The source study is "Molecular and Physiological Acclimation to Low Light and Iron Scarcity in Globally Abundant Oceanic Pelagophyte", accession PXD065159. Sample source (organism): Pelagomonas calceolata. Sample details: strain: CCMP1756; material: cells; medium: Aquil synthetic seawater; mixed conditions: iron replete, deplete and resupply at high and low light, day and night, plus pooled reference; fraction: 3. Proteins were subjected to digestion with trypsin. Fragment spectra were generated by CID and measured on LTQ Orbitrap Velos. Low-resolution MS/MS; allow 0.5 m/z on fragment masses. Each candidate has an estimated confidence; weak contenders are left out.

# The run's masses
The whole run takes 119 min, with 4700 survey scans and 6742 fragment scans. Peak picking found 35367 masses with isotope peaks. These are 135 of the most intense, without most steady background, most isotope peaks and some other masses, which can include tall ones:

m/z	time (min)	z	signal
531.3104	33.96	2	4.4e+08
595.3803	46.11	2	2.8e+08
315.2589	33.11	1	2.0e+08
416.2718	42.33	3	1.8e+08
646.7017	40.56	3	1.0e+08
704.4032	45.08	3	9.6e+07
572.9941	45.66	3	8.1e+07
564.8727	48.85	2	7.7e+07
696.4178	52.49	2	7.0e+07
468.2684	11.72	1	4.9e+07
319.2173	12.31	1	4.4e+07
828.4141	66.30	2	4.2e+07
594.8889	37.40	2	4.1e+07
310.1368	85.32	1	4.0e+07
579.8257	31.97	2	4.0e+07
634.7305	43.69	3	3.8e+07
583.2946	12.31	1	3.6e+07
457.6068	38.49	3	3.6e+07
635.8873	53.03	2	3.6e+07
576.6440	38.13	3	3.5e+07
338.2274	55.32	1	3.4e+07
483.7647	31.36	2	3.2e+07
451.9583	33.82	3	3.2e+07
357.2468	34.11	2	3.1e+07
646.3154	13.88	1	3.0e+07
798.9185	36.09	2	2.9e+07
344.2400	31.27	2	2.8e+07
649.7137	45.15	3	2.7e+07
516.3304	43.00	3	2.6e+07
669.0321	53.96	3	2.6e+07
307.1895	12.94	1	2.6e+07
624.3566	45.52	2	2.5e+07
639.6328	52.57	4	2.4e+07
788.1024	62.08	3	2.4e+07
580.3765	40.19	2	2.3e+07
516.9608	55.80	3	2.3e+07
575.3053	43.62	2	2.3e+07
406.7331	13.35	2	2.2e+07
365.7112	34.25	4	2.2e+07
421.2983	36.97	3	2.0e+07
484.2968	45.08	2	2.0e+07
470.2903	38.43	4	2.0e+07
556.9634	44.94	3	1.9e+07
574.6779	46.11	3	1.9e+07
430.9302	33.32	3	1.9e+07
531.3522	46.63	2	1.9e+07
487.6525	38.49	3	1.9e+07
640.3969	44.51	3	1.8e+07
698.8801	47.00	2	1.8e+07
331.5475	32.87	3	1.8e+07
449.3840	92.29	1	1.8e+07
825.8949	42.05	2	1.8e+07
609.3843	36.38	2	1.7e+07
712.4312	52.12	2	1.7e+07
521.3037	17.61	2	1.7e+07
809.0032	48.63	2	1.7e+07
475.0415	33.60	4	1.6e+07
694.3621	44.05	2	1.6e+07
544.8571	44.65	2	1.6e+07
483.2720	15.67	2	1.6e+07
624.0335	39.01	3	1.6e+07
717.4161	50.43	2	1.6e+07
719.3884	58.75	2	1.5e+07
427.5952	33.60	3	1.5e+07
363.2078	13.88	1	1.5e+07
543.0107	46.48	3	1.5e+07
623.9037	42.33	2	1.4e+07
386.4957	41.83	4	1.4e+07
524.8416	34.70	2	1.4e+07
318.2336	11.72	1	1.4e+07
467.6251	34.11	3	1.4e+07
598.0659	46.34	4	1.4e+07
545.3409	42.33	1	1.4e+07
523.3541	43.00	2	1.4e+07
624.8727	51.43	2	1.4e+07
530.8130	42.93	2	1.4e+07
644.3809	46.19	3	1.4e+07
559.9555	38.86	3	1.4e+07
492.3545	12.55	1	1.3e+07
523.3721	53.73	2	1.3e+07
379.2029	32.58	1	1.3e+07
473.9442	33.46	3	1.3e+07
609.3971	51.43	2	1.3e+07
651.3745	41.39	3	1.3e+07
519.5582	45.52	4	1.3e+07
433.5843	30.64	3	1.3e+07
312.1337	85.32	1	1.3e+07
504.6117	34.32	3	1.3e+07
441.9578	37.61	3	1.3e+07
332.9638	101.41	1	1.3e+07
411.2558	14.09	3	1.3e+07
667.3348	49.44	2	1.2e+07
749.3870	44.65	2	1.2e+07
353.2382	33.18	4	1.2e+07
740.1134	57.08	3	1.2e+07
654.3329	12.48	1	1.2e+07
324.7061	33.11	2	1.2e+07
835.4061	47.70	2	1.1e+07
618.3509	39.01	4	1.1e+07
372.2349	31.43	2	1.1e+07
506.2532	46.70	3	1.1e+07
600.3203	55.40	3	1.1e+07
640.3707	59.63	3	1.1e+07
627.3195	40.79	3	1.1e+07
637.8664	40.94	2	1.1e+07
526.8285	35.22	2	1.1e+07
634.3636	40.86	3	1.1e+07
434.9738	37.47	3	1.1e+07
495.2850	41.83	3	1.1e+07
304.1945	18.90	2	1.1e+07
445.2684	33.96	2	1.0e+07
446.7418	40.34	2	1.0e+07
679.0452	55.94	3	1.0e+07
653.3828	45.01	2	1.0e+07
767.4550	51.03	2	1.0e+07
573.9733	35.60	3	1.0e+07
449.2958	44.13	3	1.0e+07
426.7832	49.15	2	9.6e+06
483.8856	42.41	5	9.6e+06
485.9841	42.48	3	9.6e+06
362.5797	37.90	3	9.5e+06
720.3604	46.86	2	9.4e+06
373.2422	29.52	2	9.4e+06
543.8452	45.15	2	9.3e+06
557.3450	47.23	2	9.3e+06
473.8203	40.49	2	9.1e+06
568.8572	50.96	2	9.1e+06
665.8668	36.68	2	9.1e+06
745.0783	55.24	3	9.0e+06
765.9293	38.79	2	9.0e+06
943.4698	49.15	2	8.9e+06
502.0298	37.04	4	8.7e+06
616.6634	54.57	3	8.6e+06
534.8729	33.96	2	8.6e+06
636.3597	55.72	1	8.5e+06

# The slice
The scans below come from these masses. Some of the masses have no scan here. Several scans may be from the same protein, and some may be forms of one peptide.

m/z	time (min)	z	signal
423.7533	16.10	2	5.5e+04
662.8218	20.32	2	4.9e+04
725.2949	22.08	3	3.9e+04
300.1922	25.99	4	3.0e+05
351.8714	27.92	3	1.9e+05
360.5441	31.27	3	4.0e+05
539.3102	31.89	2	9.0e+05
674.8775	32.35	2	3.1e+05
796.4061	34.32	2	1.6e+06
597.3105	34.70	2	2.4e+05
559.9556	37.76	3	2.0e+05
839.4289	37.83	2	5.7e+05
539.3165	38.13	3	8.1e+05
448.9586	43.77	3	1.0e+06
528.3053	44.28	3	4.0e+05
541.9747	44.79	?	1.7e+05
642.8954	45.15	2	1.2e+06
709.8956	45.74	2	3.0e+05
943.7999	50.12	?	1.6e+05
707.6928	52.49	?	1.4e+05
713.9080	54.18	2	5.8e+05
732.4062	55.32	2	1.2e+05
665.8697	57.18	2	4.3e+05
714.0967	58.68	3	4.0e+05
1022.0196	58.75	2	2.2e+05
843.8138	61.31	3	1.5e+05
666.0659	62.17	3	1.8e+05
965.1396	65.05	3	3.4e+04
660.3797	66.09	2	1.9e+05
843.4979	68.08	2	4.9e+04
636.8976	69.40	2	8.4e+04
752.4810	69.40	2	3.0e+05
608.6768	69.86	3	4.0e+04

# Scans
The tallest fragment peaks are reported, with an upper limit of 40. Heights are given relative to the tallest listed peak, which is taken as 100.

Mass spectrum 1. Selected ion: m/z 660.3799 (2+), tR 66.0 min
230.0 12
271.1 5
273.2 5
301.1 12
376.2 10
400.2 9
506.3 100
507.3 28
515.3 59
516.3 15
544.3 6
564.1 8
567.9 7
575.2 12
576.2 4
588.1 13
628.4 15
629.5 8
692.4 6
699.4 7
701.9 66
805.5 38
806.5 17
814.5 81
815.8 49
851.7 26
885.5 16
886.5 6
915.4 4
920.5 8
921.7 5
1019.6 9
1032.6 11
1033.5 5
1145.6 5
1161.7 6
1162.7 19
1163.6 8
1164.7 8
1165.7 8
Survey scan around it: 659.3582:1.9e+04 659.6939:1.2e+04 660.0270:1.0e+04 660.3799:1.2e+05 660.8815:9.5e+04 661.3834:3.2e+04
Peak assignments:
* 506.3 = y4
* 814.5 = b6
* 515.3 = b3
* 805.5 = y7
* 507.3 = y4 13C
* 806.5 = y7 13C
* 885.5 = b7
* 516.3 = b3 13C
* 628.4 = b4
* 301.1 = b1
* 1032.6 = b8
* 400.2 = b2
* 1019.6 = y9
* 920.5 = y8
* 629.5 = b4 13C
* 699.4 = b5
* 692.4 = y6
* 886.5 = b7 13C
* 1033.5 = b8 13C
* 921.7 = y8 13C
* 1145.6 = b9
* 273.2 = a1
Likeliest peptide: (tmt)-AVDIADAFLR [0.99]
Protein: Uncharacterized protein (PCAL00307_LOCUS20777, A0A7S4EDE9)

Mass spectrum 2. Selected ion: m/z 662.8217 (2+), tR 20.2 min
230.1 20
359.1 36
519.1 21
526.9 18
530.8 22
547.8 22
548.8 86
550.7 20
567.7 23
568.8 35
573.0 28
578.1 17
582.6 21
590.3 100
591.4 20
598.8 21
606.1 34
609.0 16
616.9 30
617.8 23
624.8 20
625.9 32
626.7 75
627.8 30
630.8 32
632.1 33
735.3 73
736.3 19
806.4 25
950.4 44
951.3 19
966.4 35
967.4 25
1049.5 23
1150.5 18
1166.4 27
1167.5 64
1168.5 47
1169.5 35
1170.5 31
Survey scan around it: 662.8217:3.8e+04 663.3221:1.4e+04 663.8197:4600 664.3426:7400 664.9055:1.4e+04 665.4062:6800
Peak assignments:
* 590.3 = y5
* 735.3 = b4
* 950.4 = b6
* 359.1 = b1
* 966.4 = y8
* 806.4 = y7
* 967.4 = y8 13C
* 1049.5 = b7
* 519.1 = b2
* 591.4 = y5 13C
* 951.3 = b6 13C
* 736.3 = b4 13C
* 1150.5 = b8
Likeliest peptide: (tmt)-EC(cam)SESQVTR [0.99]
Protein: Calmodulin (PECAL_4P27440, A0A8J2SQT3)

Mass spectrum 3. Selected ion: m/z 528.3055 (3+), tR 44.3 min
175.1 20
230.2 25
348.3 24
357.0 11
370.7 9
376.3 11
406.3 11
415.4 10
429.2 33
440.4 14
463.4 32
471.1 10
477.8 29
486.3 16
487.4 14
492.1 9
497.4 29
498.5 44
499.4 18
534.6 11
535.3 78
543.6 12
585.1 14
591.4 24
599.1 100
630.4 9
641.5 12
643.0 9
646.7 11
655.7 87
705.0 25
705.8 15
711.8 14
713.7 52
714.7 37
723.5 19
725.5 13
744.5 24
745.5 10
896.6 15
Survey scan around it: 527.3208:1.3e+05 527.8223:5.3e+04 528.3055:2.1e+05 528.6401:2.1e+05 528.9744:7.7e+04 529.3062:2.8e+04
Peak assignments:
* 599.1 = b8^2
* 655.7 = b9^2
* 535.3 = b7^2
* 429.2 = a2
* 497.4 = y4-18
* 705.0 = b10^2
* 744.5 = y6
* 175.1 = y1
* 440.4 = b2-17
* 745.5 = y6 13C
* 370.7 = b4^2
* 630.4 = y5
Likeliest peptide: (tmt)-ARPWVNDQLVR [0.90]
Protein: Calmodulin (PECAL_4P27440, A0A8J2SQT3)

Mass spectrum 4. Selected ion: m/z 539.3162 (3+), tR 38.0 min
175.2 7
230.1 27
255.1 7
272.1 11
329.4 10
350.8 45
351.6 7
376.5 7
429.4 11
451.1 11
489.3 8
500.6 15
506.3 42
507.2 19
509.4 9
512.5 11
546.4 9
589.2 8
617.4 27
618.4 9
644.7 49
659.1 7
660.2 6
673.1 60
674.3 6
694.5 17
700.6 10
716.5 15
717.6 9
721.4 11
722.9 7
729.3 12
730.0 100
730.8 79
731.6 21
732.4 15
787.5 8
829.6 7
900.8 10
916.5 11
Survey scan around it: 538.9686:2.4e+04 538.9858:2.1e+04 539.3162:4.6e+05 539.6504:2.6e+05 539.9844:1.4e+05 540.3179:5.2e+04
Peak assignments:
* 673.1 = b9^2
* 644.7 = y10^2
* 350.8 = y4^2
* 617.4 = b4
* 500.6 = y7^2
* 716.5 = b5
* 272.1 = y2
* 451.1 = y6^2
* 916.5 = b7
* 721.4 = b10^2
* 329.4 = b1
* 700.6 = y4
* 900.8 = y6
* 546.4 = b3
* 618.4 = b4 13C
* 717.6 = b5 13C
* 489.3 = b2
* 787.5 = b6
* 255.1 = y2-17
* 829.6 = y5
* 175.2 = y1
Likeliest peptide: (tmt)-VC(cam)GAVAEAK(tmt)PR [0.99]
Protein: TATA-binding protein interacting (TIP20) domain-containing protein (PECAL_5P16720, A0A8J2X381)

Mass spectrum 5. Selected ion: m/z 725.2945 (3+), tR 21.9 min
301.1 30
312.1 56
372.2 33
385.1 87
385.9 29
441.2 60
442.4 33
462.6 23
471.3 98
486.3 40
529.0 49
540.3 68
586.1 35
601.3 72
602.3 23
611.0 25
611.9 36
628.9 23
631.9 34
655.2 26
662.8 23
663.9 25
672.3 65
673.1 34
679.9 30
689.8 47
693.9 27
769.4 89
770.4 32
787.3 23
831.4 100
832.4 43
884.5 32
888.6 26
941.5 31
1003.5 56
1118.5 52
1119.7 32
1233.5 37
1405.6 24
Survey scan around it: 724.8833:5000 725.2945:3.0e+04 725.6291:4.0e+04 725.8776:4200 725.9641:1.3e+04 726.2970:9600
Peak assignments:
* 831.4 = b6
* 471.3 = y9^2
* 769.4 = y7
* 601.3 = b4
* 540.3 = y4
* 672.3 = y13^2
* 441.2 = y3
* 312.1 = y2
* 1003.5 = b8
* 1118.5 = b9
* 529.0 = y10^2
* 832.4 = b6 13C
* 486.3 = b3
* 1233.5 = b10
* 586.1 = y11^2
* 372.2 = b2
* 1119.7 = b9 13C
* 884.5 = y8
* 770.4 = y7 13C
* 941.5 = y9
* 301.1 = b1
* 655.2 = y5
* 888.6 = b7
* 1405.6 = b12
* 602.3 = b4 13C
* 787.3 = y15^2
* 462.6 = y9-18^2 or y9-17^2
Likeliest peptide: (tmt)-AANDDDGDDDGDGGDVEHR [0.99]
Protein: Uncharacterized protein (PECAL_3P28100, A0A8J2WZV1)

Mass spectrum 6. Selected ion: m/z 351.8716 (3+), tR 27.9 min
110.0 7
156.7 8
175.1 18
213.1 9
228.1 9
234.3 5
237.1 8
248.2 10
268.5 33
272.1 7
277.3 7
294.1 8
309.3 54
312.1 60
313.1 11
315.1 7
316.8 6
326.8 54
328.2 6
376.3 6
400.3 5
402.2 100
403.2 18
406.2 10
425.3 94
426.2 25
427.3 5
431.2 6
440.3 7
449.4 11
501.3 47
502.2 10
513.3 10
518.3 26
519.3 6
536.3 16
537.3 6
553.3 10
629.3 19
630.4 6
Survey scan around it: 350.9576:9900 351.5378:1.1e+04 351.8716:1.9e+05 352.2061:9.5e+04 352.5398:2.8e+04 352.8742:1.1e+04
Peak assignments:
* 402.2 = b2
* 425.3 = y3
* 312.1 = y2
* 326.8 = y5^2
* 501.3 = b3
* 426.2 = y3 13C
* 629.3 = b4
* 175.1 = y1
* 403.2 = b2 13C
* 536.3 = y4-17
* 502.2 = b3 13C
* 553.3 = y4
* 213.1 = y3^2
* 156.7 = y2^2
* 294.1 = y2-18
* 440.3 = b6^2
* 315.1 = b4^2
* 110.0 = imm H
* 277.3 = y4^2
* 431.2 = b6-18^2
* 537.3 = y4-17 13C
* 630.4 = b4 13C
Likeliest peptide: (tmt)-GDVQLHR [0.99]
Protein: Calmodulin (PECAL_4P27440, A0A8J2SQT3)

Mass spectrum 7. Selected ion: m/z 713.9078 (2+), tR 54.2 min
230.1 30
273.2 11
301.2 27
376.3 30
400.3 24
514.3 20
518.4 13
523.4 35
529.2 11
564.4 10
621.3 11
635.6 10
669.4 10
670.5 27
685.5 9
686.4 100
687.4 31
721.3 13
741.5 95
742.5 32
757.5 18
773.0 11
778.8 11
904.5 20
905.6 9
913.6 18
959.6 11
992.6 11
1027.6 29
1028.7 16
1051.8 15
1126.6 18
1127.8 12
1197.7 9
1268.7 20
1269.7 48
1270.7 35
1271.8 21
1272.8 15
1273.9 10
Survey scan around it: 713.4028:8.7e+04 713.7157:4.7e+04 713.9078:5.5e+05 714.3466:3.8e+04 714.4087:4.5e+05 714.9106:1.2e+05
Peak assignments:
* 686.4 = b5
* 741.5 = y4
* 523.4 = y2
* 742.5 = y4 13C
* 687.4 = b5 13C
* 376.3 = y1
* 1027.6 = y7
* 301.2 = b1
* 670.5 = y3
* 400.3 = b2
* 904.5 = b7
* 514.3 = b3
* 913.6 = y6
* 757.5 = b6
* 1126.6 = y8
* 1028.7 = y7 13C
* 1127.8 = y8 13C
* 273.2 = a1
* 669.4 = b5-17
* 905.6 = b7 13C
Likeliest peptide: (tmt)-AVNGDAFFK(tmt) [0.99]
Protein: Calmodulin (PECAL_4P27440, A0A8J2SQT3)

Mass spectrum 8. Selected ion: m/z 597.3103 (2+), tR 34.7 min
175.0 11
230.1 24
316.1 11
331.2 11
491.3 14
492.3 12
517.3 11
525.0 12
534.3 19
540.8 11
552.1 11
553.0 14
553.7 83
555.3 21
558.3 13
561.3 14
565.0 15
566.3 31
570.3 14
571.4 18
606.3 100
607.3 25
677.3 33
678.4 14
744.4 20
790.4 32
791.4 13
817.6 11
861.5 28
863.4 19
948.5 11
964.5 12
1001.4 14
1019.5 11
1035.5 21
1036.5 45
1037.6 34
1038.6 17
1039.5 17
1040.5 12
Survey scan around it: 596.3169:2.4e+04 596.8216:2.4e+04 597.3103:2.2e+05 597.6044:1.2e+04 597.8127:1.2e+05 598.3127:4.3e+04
Peak assignments:
* 606.3 = b3
* 677.3 = b4
* 790.4 = b5
* 861.5 = b6
* 607.3 = b3 13C
* 863.4 = y8
* 571.4 = y6-17
* 678.4 = b4 13C
* 491.3 = b2
* 1001.4 = b8-18
* 791.4 = b5 13C
* 948.5 = b7
* 1019.5 = b8
* 331.2 = b1
* 517.3 = y5
* 316.1 = y3-17
* 175.0 = y1
Likeliest peptide: (tmt)-TC(cam)DALASAR [0.99]
Protein: Uncharacterized protein (PCAL00307_LOCUS19739, A0A7S4A5L4)

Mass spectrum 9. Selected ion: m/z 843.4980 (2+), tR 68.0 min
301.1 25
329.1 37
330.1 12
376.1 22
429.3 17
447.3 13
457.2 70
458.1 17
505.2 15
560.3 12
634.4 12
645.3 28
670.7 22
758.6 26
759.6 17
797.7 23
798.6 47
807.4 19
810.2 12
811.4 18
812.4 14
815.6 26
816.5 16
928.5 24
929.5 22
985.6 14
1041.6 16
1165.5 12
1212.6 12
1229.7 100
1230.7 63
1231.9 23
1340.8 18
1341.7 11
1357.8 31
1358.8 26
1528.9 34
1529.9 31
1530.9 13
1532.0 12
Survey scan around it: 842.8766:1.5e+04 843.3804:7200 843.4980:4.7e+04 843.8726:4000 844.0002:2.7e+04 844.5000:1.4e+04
Peak assignments:
* 1229.7 = y12
* 457.2 = b2
* 1230.7 = y12 13C
* 798.6 = b5-17
* 329.1 = b1
* 1357.8 = y13
* 645.3 = y7
* 1358.8 = y13 13C
* 758.6 = y8
* 815.6 = b5
* 301.1 = a1
* 928.5 = b6
* 458.1 = b2 13C
* 429.3 = a2
* 816.5 = b5 13C
* 1041.6 = b7
* 985.6 = y10
* 1212.6 = b10
Likeliest peptide: (tmt)-VQPFNLLGGGVLSR [0.99]
Protein: Calmodulin (PECAL_4P27440, A0A8J2SQT3)

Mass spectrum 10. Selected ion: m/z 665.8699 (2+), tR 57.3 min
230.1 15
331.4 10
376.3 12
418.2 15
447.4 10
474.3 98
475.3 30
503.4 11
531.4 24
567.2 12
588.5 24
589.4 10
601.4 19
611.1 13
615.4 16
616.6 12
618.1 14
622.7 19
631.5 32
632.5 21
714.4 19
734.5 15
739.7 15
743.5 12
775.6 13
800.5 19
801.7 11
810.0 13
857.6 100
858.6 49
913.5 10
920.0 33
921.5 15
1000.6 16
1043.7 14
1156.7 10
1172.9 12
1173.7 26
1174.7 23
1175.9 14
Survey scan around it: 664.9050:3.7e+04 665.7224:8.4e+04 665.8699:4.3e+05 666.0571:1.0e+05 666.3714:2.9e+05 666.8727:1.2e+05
Peak assignments:
* 857.6 = b7
* 474.3 = y3
* 858.6 = b7 13C
* 475.3 = y3 13C
* 588.5 = b4
* 531.4 = b3
* 800.5 = y7
* 1000.6 = y9
* 418.2 = b2
* 1043.7 = b8
* 743.5 = y6
* 801.7 = y7 13C
* 503.4 = a3
* 331.4 = b1
* 1156.7 = b9
* 913.5 = y8
* 589.4 = y4
Likeliest peptide: (tmt)-TSLGPGDWLR [0.99]
Protein: Calmodulin (PECAL_4P27440, A0A8J2SQT3)

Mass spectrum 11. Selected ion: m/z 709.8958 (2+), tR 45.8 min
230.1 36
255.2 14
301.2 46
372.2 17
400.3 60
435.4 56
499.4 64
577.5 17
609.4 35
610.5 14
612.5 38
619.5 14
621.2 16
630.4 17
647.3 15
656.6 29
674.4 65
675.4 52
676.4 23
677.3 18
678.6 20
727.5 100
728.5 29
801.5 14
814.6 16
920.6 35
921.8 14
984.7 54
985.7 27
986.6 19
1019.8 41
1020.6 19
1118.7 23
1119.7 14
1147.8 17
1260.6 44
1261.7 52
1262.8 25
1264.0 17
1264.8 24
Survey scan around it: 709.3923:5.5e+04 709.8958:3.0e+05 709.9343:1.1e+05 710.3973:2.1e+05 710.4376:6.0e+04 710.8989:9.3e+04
Peak assignments:
* 727.5 = b5
* 499.4 = b3
* 400.3 = b2
* 435.4 = y3
* 984.7 = b7
* 301.2 = b1
* 1019.8 = y8
* 612.5 = b4
* 920.6 = y7
* 728.5 = b5 13C
* 985.7 = b7 13C
* 1118.7 = y9
* 1020.6 = y8 13C
* 372.2 = a2
* 1147.8 = b8
* 255.2 = y2-17
* 1119.7 = y9 13C
* 921.8 = y7 13C
Likeliest peptide: (tmt)-AVVIDQEYPR [0.99]
Protein: ADF-H domain-containing protein (PCAL00307_LOCUS13930, A0A7S3ZYX0)

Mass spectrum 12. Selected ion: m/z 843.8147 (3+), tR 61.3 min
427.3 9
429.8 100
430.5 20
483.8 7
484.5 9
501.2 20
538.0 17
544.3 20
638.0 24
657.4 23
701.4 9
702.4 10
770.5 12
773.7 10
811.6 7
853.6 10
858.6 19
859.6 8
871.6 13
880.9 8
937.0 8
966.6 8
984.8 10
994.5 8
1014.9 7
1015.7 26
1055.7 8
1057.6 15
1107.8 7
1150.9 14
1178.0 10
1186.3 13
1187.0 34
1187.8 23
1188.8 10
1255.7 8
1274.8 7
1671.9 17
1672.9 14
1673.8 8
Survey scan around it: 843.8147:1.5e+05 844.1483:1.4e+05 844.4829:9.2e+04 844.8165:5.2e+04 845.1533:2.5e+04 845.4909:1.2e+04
Peak assignments:
* 429.8 = y6^2
* 638.0 = y10^2
* 657.4 = b4
* 544.3 = b3
* 501.2 = y5
* 858.6 = y6
* 1671.9 = b14
* 538.0 = y8^2
* 1057.6 = y18^2 or y8-17
* 1672.9 = b14 13C
* 871.6 = b6
* 770.5 = b5
* 773.7 = y13^2
* 702.4 = y11^2
* 1178.0 = b19^2
* 853.6 = b6-18
* 984.8 = y17-18^2 or b7
* 937.0 = y16^2
* 859.6 = y6 13C
* 966.6 = b7-18
* 880.9 = y15^2
* 1055.7 = b8
* 1255.7 = b10
* 1274.8 = y10
Likeliest peptide: (tmt)-SVQLLTLAAEAETDK(tmt)PATGR [0.99]
Protein: Calmodulin (PECAL_4P27440, A0A8J2SQT3)

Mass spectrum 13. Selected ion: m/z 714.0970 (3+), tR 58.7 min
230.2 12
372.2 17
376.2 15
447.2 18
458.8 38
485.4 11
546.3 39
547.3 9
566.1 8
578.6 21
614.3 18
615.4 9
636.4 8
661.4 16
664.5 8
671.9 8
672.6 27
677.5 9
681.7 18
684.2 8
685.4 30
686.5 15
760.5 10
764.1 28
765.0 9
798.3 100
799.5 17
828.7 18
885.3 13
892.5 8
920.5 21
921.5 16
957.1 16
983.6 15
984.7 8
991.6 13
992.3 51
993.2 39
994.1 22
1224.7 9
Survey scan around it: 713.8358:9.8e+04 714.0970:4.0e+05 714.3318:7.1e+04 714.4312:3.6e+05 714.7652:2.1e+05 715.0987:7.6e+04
Peak assignments:
* 798.3 = b13^2 or b6
* 546.3 = y3
* 458.8 = y6^2
* 685.4 = b5
* 764.1 = y12^2
* 920.5 = y15^2
* 447.2 = y2
* 614.3 = b4
* 828.7 = y13^2
* 372.2 = b2
* 661.4 = y4
* 686.5 = b5 13C
* 376.2 = y1
* 885.3 = y14^2
* 485.4 = b3
* 760.5 = y5
* 1224.7 = b10
* 547.3 = y3 13C
* 615.4 = b4 13C
* 671.9 = y10^2
Likeliest peptide: (tmt)-AALEALPTLDRVDVAK(tmt) [0.99]
Protein: Calmodulin (PECAL_4P27440, A0A8J2SQT3)

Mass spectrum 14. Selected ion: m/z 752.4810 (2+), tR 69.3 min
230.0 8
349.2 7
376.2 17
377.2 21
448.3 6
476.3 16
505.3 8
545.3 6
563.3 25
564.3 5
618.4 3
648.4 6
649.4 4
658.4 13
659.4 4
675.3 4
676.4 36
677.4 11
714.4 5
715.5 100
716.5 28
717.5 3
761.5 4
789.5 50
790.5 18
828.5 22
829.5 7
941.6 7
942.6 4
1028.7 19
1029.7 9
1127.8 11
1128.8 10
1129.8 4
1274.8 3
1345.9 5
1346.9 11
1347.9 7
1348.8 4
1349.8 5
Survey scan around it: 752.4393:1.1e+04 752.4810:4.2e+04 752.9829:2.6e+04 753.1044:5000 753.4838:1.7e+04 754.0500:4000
Peak assignments:
* 715.5 = y4
* 789.5 = b5
* 676.4 = b4
* 716.5 = y4 13C
* 563.3 = b3
* 828.5 = y5
* 377.2 = b1
* 1028.7 = y7
* 790.5 = b5 13C
* 376.2 = y1
* 476.3 = b2
* 658.4 = b4-18
* 677.4 = b4 13C
* 1127.8 = y8
* 1029.7 = y7 13C
* 505.3 = y2
* 829.5 = y5 13C
* 941.6 = y6
* 648.4 = a4
* 545.3 = b3-18
* 448.3 = a2
* 942.6 = y6 13C
* 761.5 = a5
* 618.4 = y3
Likeliest peptide: (tmt)-FVSLLPLEK(tmt) [0.99]
Protein: Centrosomal protein of 76 kDa (PCAL00307_LOCUS13402, A0A7S3ZYI7)

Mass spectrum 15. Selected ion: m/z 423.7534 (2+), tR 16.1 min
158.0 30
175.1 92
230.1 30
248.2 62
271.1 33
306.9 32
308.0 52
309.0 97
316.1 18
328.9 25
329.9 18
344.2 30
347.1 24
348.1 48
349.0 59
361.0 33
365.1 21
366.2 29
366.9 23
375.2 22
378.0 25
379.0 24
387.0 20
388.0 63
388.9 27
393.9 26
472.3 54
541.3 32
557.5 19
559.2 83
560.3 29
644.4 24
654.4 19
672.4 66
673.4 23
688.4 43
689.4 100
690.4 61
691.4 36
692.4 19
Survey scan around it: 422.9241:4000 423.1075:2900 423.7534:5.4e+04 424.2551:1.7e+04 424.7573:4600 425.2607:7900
Peak assignments:
* 175.1 = y1
* 559.2 = b5
* 672.4 = b6
* 472.3 = b4
* 541.3 = b5-18
* 344.2 = b2
* 560.3 = y6
* 644.4 = a6
* 673.4 = b6 13C
* 375.2 = y3
* 654.4 = b6-18
* 316.1 = a2
Likeliest peptide: (tmt)-GGGASIR [0.40]; or (tmt)-GGGASLR [0.40]; or other [0.20]
Protein: Alpha-galactosidase (PCAL00307_LOCUS6473, A0A7S4E541)

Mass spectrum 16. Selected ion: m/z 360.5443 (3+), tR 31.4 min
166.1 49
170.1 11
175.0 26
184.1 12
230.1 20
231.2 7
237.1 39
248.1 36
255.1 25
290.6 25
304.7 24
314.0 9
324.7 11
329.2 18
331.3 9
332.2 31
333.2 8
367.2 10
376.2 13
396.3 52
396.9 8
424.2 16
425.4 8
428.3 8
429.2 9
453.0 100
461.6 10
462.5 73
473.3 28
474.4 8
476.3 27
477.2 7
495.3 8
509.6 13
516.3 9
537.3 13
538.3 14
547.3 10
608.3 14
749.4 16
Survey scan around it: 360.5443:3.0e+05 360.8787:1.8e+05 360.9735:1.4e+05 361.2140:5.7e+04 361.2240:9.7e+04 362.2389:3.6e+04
Peak assignments:
* 453.0 = b6^2
* 166.1 = y2^2
* 476.3 = b2
* 175.0 = y1
* 329.2 = b1
* 749.4 = b5
* 376.2 = y6^2
* 547.3 = b3
* 429.2 = y3-17
* 331.3 = y2
* 428.3 = y3-18
* 477.2 = b2 13C
Likeliest peptide: (tmt)-VFASDRR [0.70]; or other [0.30]
Protein: Calmodulin (PECAL_4P27440, A0A8J2SQT3), if the peptide is right

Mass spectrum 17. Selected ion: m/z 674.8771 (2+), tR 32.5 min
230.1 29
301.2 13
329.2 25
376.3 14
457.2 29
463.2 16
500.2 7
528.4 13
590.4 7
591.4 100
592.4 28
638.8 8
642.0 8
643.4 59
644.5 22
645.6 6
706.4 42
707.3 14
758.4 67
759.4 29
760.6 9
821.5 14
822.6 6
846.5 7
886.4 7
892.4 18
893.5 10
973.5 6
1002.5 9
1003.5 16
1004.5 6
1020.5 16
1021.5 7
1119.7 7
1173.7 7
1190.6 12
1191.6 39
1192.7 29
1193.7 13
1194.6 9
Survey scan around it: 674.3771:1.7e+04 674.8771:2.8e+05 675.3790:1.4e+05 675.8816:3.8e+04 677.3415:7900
Peak assignments:
* 591.4 = y4
* 758.4 = b5
* 643.4 = b4
* 706.4 = y5
* 759.4 = b5 13C
* 457.2 = b2
* 592.4 = y4 13C
* 329.2 = b1
* 644.5 = b4 13C
* 892.4 = y7
* 1020.5 = y8
* 463.2 = y2
* 1003.5 = y8-17
* 821.5 = y6
* 707.3 = y5 13C
* 376.3 = y1
* 301.2 = a1
* 528.4 = b3
* 893.5 = y7 13C
* 1002.5 = y8-18
* 1021.5 = y8 13C
* 886.4 = b7
* 1004.5 = y8-17 13C
* 822.6 = y6 13C
* 973.5 = b8
Likeliest peptide: (tmt)-VQADDGASK(tmt) [0.99]
Protein: Calmodulin (PECAL_4P27440, A0A8J2SQT3)

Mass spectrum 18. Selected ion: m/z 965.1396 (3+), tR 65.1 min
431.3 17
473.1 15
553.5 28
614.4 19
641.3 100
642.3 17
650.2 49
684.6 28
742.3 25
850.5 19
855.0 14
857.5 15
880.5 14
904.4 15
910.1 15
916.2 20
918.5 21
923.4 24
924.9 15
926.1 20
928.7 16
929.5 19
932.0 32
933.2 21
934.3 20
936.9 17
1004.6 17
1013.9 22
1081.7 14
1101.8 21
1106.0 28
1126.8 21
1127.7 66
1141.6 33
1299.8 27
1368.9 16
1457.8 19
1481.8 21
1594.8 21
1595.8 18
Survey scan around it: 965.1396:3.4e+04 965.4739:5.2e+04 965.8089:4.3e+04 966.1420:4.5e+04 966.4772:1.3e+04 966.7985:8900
Peak assignments:
* 641.3 = y5
* 650.2 = y11^2
* 553.5 = b9^2
* 684.6 = b11^2
* 1299.8 = y11
* 742.3 = y6
* 1594.8 = b13
* 1595.8 = b13 13C
* 642.3 = y5 13C
* 1004.6 = b8
* 431.3 = y3
* 857.5 = y7
Likeliest peptide: (tmt)-AVAEEFGATDFLNPTDEDTPIQQR [0.90]
Protein: Vitamin K epoxide reductase domain-containing protein (PECAL_2P30200, A0A8J2SFQ7)

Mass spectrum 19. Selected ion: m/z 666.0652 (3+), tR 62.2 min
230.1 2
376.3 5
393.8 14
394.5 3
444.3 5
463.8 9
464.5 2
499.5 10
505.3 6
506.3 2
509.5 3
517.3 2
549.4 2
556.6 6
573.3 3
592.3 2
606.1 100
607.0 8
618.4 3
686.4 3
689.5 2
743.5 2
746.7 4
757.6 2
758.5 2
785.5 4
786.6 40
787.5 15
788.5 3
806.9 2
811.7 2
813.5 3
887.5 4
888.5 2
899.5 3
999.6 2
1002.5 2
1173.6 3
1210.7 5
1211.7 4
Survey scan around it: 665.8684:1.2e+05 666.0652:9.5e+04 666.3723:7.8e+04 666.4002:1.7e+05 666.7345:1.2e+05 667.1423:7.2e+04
Peak assignments:
* 606.1 = b10^2
* 786.6 = y5
* 787.5 = y5 13C
* 393.8 = y5^2
* 499.5 = b8^2
* 463.8 = b7^2
* 505.3 = y2
* 556.6 = b9^2
* 1210.7 = b10
* 376.3 = y1
* 785.5 = a6
* 746.7 = b13^2
* 1211.7 = b10 13C
* 813.5 = b6
* 618.4 = y3
* 689.5 = y4
* 506.3 = y2 13C
* 999.6 = y7
Likeliest peptide: (tmt)-AALEAQLANVPALEK(tmt) [0.99]
Protein: Calmodulin (PECAL_4P27440, A0A8J2SQT3)

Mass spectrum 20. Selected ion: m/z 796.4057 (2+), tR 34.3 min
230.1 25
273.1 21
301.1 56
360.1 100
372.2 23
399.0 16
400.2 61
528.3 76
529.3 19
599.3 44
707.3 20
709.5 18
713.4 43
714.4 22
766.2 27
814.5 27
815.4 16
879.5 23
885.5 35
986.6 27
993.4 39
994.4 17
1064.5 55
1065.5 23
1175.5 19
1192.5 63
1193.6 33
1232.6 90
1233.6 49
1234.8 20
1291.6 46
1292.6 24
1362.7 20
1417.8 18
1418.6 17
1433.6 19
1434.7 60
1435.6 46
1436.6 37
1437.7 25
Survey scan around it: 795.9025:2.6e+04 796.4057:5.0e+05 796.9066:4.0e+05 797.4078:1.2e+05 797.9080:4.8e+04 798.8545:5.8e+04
Peak assignments:
* 360.1 = y3
* 1232.6 = b10
* 528.3 = b3
* 1192.5 = y11
* 400.2 = b2
* 301.1 = b1
* 1064.5 = y10
* 1233.6 = b10 13C
* 1291.6 = y12
* 599.3 = b4
* 713.4 = b5
* 993.4 = y9
* 885.5 = b7
* 1193.6 = y11 13C
* 814.5 = b6
* 986.6 = b8
* 1292.6 = y12 13C
* 372.2 = a2
* 879.5 = y8
* 1065.5 = y10 13C
* 714.4 = b5 13C
* 273.1 = a1
* 707.3 = y6
* 1175.5 = y11-17
* 529.3 = b3 13C
* 1417.8 = b12
* 994.4 = y9 13C
* 1418.6 = b12 13C
* 815.4 = b6 13C
Likeliest peptide: (tmt)-AVQANTATMDNAR [0.99]
Protein: Uncharacterized protein (PCAL00307_LOCUS11446, A0A7S3ZW58)

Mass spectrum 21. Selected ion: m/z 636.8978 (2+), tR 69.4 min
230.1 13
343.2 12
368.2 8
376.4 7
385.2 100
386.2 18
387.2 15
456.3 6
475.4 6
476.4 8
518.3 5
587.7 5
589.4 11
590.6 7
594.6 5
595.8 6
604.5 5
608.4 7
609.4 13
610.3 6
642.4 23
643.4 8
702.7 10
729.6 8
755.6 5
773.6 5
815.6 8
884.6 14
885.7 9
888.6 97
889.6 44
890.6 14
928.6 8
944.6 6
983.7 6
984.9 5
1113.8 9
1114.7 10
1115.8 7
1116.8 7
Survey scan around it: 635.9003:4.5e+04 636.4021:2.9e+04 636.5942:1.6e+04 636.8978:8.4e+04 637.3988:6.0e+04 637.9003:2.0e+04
Peak assignments:
* 385.2 = y3
* 888.6 = b6
* 889.6 = b6 13C
* 386.2 = y3 13C
* 589.4 = b3
* 702.7 = b4
* 476.4 = b2
* 368.2 = y3-17
* 944.6 = y8
* 755.6 = b5-18
* 773.6 = b5
Likeliest peptide: (tmt)-VFLLADPLR [0.85]; or other [0.15]
Protein: Calmodulin (PECAL_4P27440, A0A8J2SQT3)

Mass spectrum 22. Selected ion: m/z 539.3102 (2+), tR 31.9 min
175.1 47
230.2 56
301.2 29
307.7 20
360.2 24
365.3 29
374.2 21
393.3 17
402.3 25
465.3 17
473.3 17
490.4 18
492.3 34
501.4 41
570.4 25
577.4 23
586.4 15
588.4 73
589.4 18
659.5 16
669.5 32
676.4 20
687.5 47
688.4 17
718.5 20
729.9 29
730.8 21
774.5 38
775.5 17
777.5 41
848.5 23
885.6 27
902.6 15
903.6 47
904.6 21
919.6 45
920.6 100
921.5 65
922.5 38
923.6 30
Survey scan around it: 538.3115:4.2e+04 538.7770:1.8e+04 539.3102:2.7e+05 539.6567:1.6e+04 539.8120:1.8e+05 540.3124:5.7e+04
Peak assignments:
* 588.4 = b4
* 175.1 = y1
* 903.6 = b7
* 687.5 = b5
* 777.5 = y7
* 501.4 = b3
* 774.5 = b6
* 669.5 = b5-18
* 301.2 = b1
* 885.6 = b7-18
* 570.4 = b4-18
* 402.3 = b2
* 577.4 = y5
* 374.2 = y3-17 or a2
* 904.6 = b7 13C
* 676.4 = y6
* 490.4 = y4
* 589.4 = b4 13C
* 473.3 = a3 or y4-17
* 688.4 = b5 13C
* 775.5 = b6 13C
Likeliest peptide: (tmt)-ATVSVSER [0.99]
Protein: Calmodulin (PECAL_4P27440, A0A8J2SQT3)

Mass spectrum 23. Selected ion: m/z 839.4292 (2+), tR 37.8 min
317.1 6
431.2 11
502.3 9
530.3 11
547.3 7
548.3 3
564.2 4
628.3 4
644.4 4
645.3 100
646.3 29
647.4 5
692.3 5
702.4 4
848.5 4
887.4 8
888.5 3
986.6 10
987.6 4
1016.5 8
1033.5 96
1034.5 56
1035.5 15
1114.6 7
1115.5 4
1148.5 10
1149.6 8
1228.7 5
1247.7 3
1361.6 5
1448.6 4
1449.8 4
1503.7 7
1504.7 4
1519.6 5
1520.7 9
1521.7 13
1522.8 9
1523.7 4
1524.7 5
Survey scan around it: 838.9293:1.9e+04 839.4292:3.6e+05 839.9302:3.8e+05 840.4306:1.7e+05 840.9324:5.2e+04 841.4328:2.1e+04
Peak assignments:
* 645.3 = b4
* 1033.5 = y9
* 1034.5 = y9 13C
* 646.3 = b4 13C
* 530.3 = b3
* 431.2 = b2
* 1148.5 = y10
* 986.6 = b8
* 502.3 = a3
* 1149.6 = y10 13C
* 887.4 = b7
* 1016.5 = y9-17
* 1114.6 = b9
* 1503.7 = b12
* 547.3 = y4-17
* 317.1 = b1
* 692.3 = y5
* 1228.7 = b10
* 1361.6 = y12
* 848.5 = y7
* 987.6 = b8 13C
* 1115.5 = b9 13C
* 1504.7 = b12 13C
* 628.3 = b4-17
* 702.4 = b5
* 564.2 = y4
* 1247.7 = y11
* 888.5 = b7 13C
Likeliest peptide: (tmt)-SNVDGQGVQNFQR [0.99]
Protein: Calmodulin (PECAL_4P27440, A0A8J2SQT3)

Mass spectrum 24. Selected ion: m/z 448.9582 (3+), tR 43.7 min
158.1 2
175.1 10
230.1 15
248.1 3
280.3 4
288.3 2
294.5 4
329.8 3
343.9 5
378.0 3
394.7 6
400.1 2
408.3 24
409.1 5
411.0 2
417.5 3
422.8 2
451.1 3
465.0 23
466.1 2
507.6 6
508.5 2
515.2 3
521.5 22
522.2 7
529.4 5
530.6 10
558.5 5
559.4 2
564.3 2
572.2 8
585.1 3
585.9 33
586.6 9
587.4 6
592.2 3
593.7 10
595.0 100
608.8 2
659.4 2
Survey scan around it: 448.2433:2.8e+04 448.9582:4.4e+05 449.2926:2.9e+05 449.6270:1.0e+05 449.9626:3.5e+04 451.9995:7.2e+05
Peak assignments:
* 585.9 = b6^2
* 408.3 = b3^2
* 465.0 = b4^2
* 521.5 = b5^2
* 175.1 = y1
* 587.4 = b1
* 659.4 = y5
* 158.1 = y1-17
Likeliest peptide: (tmt)-K(tmt)VELLER [0.90]; or (tmt)-K(tmt)LVEELR [0.05]
Protein: Uncharacterized protein (PCAL00307_LOCUS3787, A0A7S4E3T6)

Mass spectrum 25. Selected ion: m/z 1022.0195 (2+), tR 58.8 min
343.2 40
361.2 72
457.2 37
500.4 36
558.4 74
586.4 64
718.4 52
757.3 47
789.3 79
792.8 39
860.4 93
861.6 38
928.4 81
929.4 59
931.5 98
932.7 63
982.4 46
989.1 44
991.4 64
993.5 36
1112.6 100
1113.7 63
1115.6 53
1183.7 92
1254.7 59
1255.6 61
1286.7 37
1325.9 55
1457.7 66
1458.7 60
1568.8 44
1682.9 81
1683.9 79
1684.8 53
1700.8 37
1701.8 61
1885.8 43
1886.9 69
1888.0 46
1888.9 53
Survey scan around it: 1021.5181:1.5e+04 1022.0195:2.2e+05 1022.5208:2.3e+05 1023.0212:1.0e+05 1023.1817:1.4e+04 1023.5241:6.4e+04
Peak assignments:
* 1112.6 = b9
* 931.5 = y9
* 860.4 = y8
* 1183.7 = b10
* 928.4 = b7
* 1682.9 = b15
* 1683.9 = b15 13C
* 789.3 = y7
* 558.4 = a3
* 361.2 = y3
* 1457.7 = y15
* 586.4 = b3
* 932.7 = y9 13C
* 1113.7 = b9 13C
* 1458.7 = y15 13C
* 929.4 = b7 13C
* 1254.7 = b11
* 1325.9 = b12
* 1115.6 = y11
* 718.4 = y6
* 757.3 = b5
* 343.2 = b1
* 861.6 = y8 13C
* 457.2 = b2
* 1286.7 = y13
* 1700.8 = y17
Likeliest peptide: (tmt)-LNEGNGNALAAALEDEGR [0.99]
Protein: Calmodulin (PECAL_4P27440, A0A8J2SQT3)

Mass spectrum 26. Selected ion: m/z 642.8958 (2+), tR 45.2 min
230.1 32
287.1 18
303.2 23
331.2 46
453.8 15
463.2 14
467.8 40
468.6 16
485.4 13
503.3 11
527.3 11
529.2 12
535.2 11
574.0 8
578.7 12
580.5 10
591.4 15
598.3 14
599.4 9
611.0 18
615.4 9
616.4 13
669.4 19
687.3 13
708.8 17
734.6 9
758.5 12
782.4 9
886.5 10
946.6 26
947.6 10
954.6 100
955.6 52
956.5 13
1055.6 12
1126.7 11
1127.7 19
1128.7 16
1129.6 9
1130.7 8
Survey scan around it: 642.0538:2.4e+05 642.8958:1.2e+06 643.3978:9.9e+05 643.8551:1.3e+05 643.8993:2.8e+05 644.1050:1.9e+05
Peak assignments:
* 954.6 = y10
* 955.6 = y10 13C
* 331.2 = b1
* 303.2 = a1
* 669.4 = b5
* 598.3 = b4
* 616.4 = y6
* 687.3 = y7
* 758.5 = y8
* 503.3 = y5
* 527.3 = b3
* 782.4 = b6
Likeliest peptide: (tmt)-TPVAAIGTVAR [0.90]
Protein: TATA-binding protein interacting (TIP20) domain-containing protein (PECAL_5P16720, A0A8J2X381)

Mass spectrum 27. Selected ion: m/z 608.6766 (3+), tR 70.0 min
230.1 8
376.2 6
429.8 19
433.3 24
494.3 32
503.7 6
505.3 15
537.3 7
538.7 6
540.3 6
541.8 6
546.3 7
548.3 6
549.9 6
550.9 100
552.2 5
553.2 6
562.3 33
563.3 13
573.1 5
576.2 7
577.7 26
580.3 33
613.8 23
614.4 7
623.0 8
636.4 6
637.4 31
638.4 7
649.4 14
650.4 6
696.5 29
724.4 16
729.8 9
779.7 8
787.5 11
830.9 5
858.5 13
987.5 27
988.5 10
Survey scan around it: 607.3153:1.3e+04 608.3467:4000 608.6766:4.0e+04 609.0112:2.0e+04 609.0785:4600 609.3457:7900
Peak assignments:
* 550.9 = b8^2
* 580.3 = y3
* 562.3 = y3-18
* 494.3 = b7^2
* 637.4 = y4
* 696.5 = b11^2
* 987.5 = b7
* 433.3 = y2
* 613.8 = b10-18^2
* 429.8 = b6^2
* 724.4 = y5
* 858.5 = b6
* 787.5 = b5
* 988.5 = b7 13C
* 623.0 = b10^2
* 638.4 = y4 13C
* 541.8 = b8-18^2
Likeliest peptide: (tmt)-SLDELAELSGFK(tmt)G [0.99]
Protein: Vitamin K epoxide reductase domain-containing protein (PECAL_2P30200, A0A8J2SFQ7)

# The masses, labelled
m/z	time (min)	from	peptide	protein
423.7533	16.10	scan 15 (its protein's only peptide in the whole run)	(tmt)-GGGASIR (I or L uncertain)	Alpha-galactosidase (A0A7S4E541) (rests on one peptide)
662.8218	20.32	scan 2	(tmt)-EC(cam)SESQVTR	Calmodulin (A0A8J2SQT3)
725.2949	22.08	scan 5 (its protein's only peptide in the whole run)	(tmt)-AANDDDGDDDGDGGDVEHR	Uncharacterized protein (A0A8J2WZV1) (rests on one peptide)
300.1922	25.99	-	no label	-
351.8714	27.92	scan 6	(tmt)-GDVQLHR	Calmodulin (A0A8J2SQT3)
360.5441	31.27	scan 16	(tmt)-VFASDRR (uncertain)	Calmodulin (A0A8J2SQT3), if the peptide is right
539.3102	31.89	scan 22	(tmt)-ATVSVSER	Calmodulin (A0A8J2SQT3)
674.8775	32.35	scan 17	(tmt)-VQADDGASK(tmt)	Calmodulin (A0A8J2SQT3)
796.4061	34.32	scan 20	(tmt)-AVQANTATMDNAR	Uncharacterized protein (A0A7S3ZW58)
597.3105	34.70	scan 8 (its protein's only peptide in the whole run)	(tmt)-TC(cam)DALASAR	Uncharacterized protein (A0A7S4A5L4) (rests on one peptide)
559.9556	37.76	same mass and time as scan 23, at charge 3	(tmt)-SNVDGQGVQNFQR	Calmodulin (A0A8J2SQT3)
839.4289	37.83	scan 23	(tmt)-SNVDGQGVQNFQR	Calmodulin (A0A8J2SQT3)
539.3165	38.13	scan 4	(tmt)-VC(cam)GAVAEAK(tmt)PR	TATA-binding protein interacting (TIP20) domain-containing protein (A0A8J2X381)
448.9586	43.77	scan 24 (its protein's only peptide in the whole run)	(tmt)-K(tmt)VELLER	Uncharacterized protein (A0A7S4E3T6) (rests on one peptide)
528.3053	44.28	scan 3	(tmt)-ARPWVNDQLVR	Calmodulin (A0A8J2SQT3)
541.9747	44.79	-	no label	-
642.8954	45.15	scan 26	(tmt)-TPVAAIGTVAR	TATA-binding protein interacting (TIP20) domain-containing protein (A0A8J2X381)
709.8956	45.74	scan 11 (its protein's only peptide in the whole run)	(tmt)-AVVIDQEYPR	ADF-H domain-containing protein (A0A7S3ZYX0) (rests on one peptide)
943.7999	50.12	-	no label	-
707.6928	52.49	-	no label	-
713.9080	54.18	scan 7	(tmt)-AVNGDAFFK(tmt)	Calmodulin (A0A8J2SQT3)
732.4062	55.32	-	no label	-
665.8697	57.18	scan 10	(tmt)-TSLGPGDWLR	Calmodulin (A0A8J2SQT3)
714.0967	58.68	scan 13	(tmt)-AALEALPTLDRVDVAK(tmt)	Calmodulin (A0A8J2SQT3)
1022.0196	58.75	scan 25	(tmt)-LNEGNGNALAAALEDEGR	Calmodulin (A0A8J2SQT3)
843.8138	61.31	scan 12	(tmt)-SVQLLTLAAEAETDK(tmt)PATGR	Calmodulin (A0A8J2SQT3)
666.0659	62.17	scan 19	(tmt)-AALEAQLANVPALEK(tmt)	Calmodulin (A0A8J2SQT3)
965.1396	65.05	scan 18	(tmt)-AVAEEFGATDFLNPTDEDTPIQQR	Vitamin K epoxide reductase domain-containing protein (A0A8J2SFQ7)
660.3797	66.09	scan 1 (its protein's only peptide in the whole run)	(tmt)-AVDIADAFLR	Uncharacterized protein (A0A7S4EDE9) (rests on one peptide)
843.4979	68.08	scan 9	(tmt)-VQPFNLLGGGVLSR	Calmodulin (A0A8J2SQT3)
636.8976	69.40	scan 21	(tmt)-VFLLADPLR	Calmodulin (A0A8J2SQT3)
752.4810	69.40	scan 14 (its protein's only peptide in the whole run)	(tmt)-FVSLLPLEK(tmt)	Centrosomal protein of 76 kDa (A0A7S3ZYI7) (rests on one peptide)
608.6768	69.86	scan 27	(tmt)-SLDELAELSGFK(tmt)G	Vitamin K epoxide reductase domain-containing protein (A0A8J2SFQ7)

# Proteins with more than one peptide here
- Scans 2, 3, 6, 7, 9, 10, 12, 13, 17, 19, 21, 22, 23 and 25: 14 peptides of Calmodulin (PECAL_4P27440, A0A8J2SQT3). These scans cover residues 702-714, 1367-1374, 2170-2183, 2770-2785, 5056-5066, 5344-5353, 8411-8419, 10569-10577, 12112-12118, 13035-13052, 13759-13773, 14214-14222, 15941-15960 and 17143-17151 of its 18757 residues. Scan 16 may belong here too.
- Scans 4 and 26: 2 peptides of TATA-binding protein interacting (TIP20) domain-containing protein (PECAL_5P16720, A0A8J2X381). These scans cover residues 227-237 and 358-368 of its 1210 residues.
- Scans 18 and 27: 2 peptides of Vitamin K epoxide reductase domain-containing protein (PECAL_2P30200, A0A8J2SFQ7). These scans cover residues 281-304 and 765-777 of its 777 residues.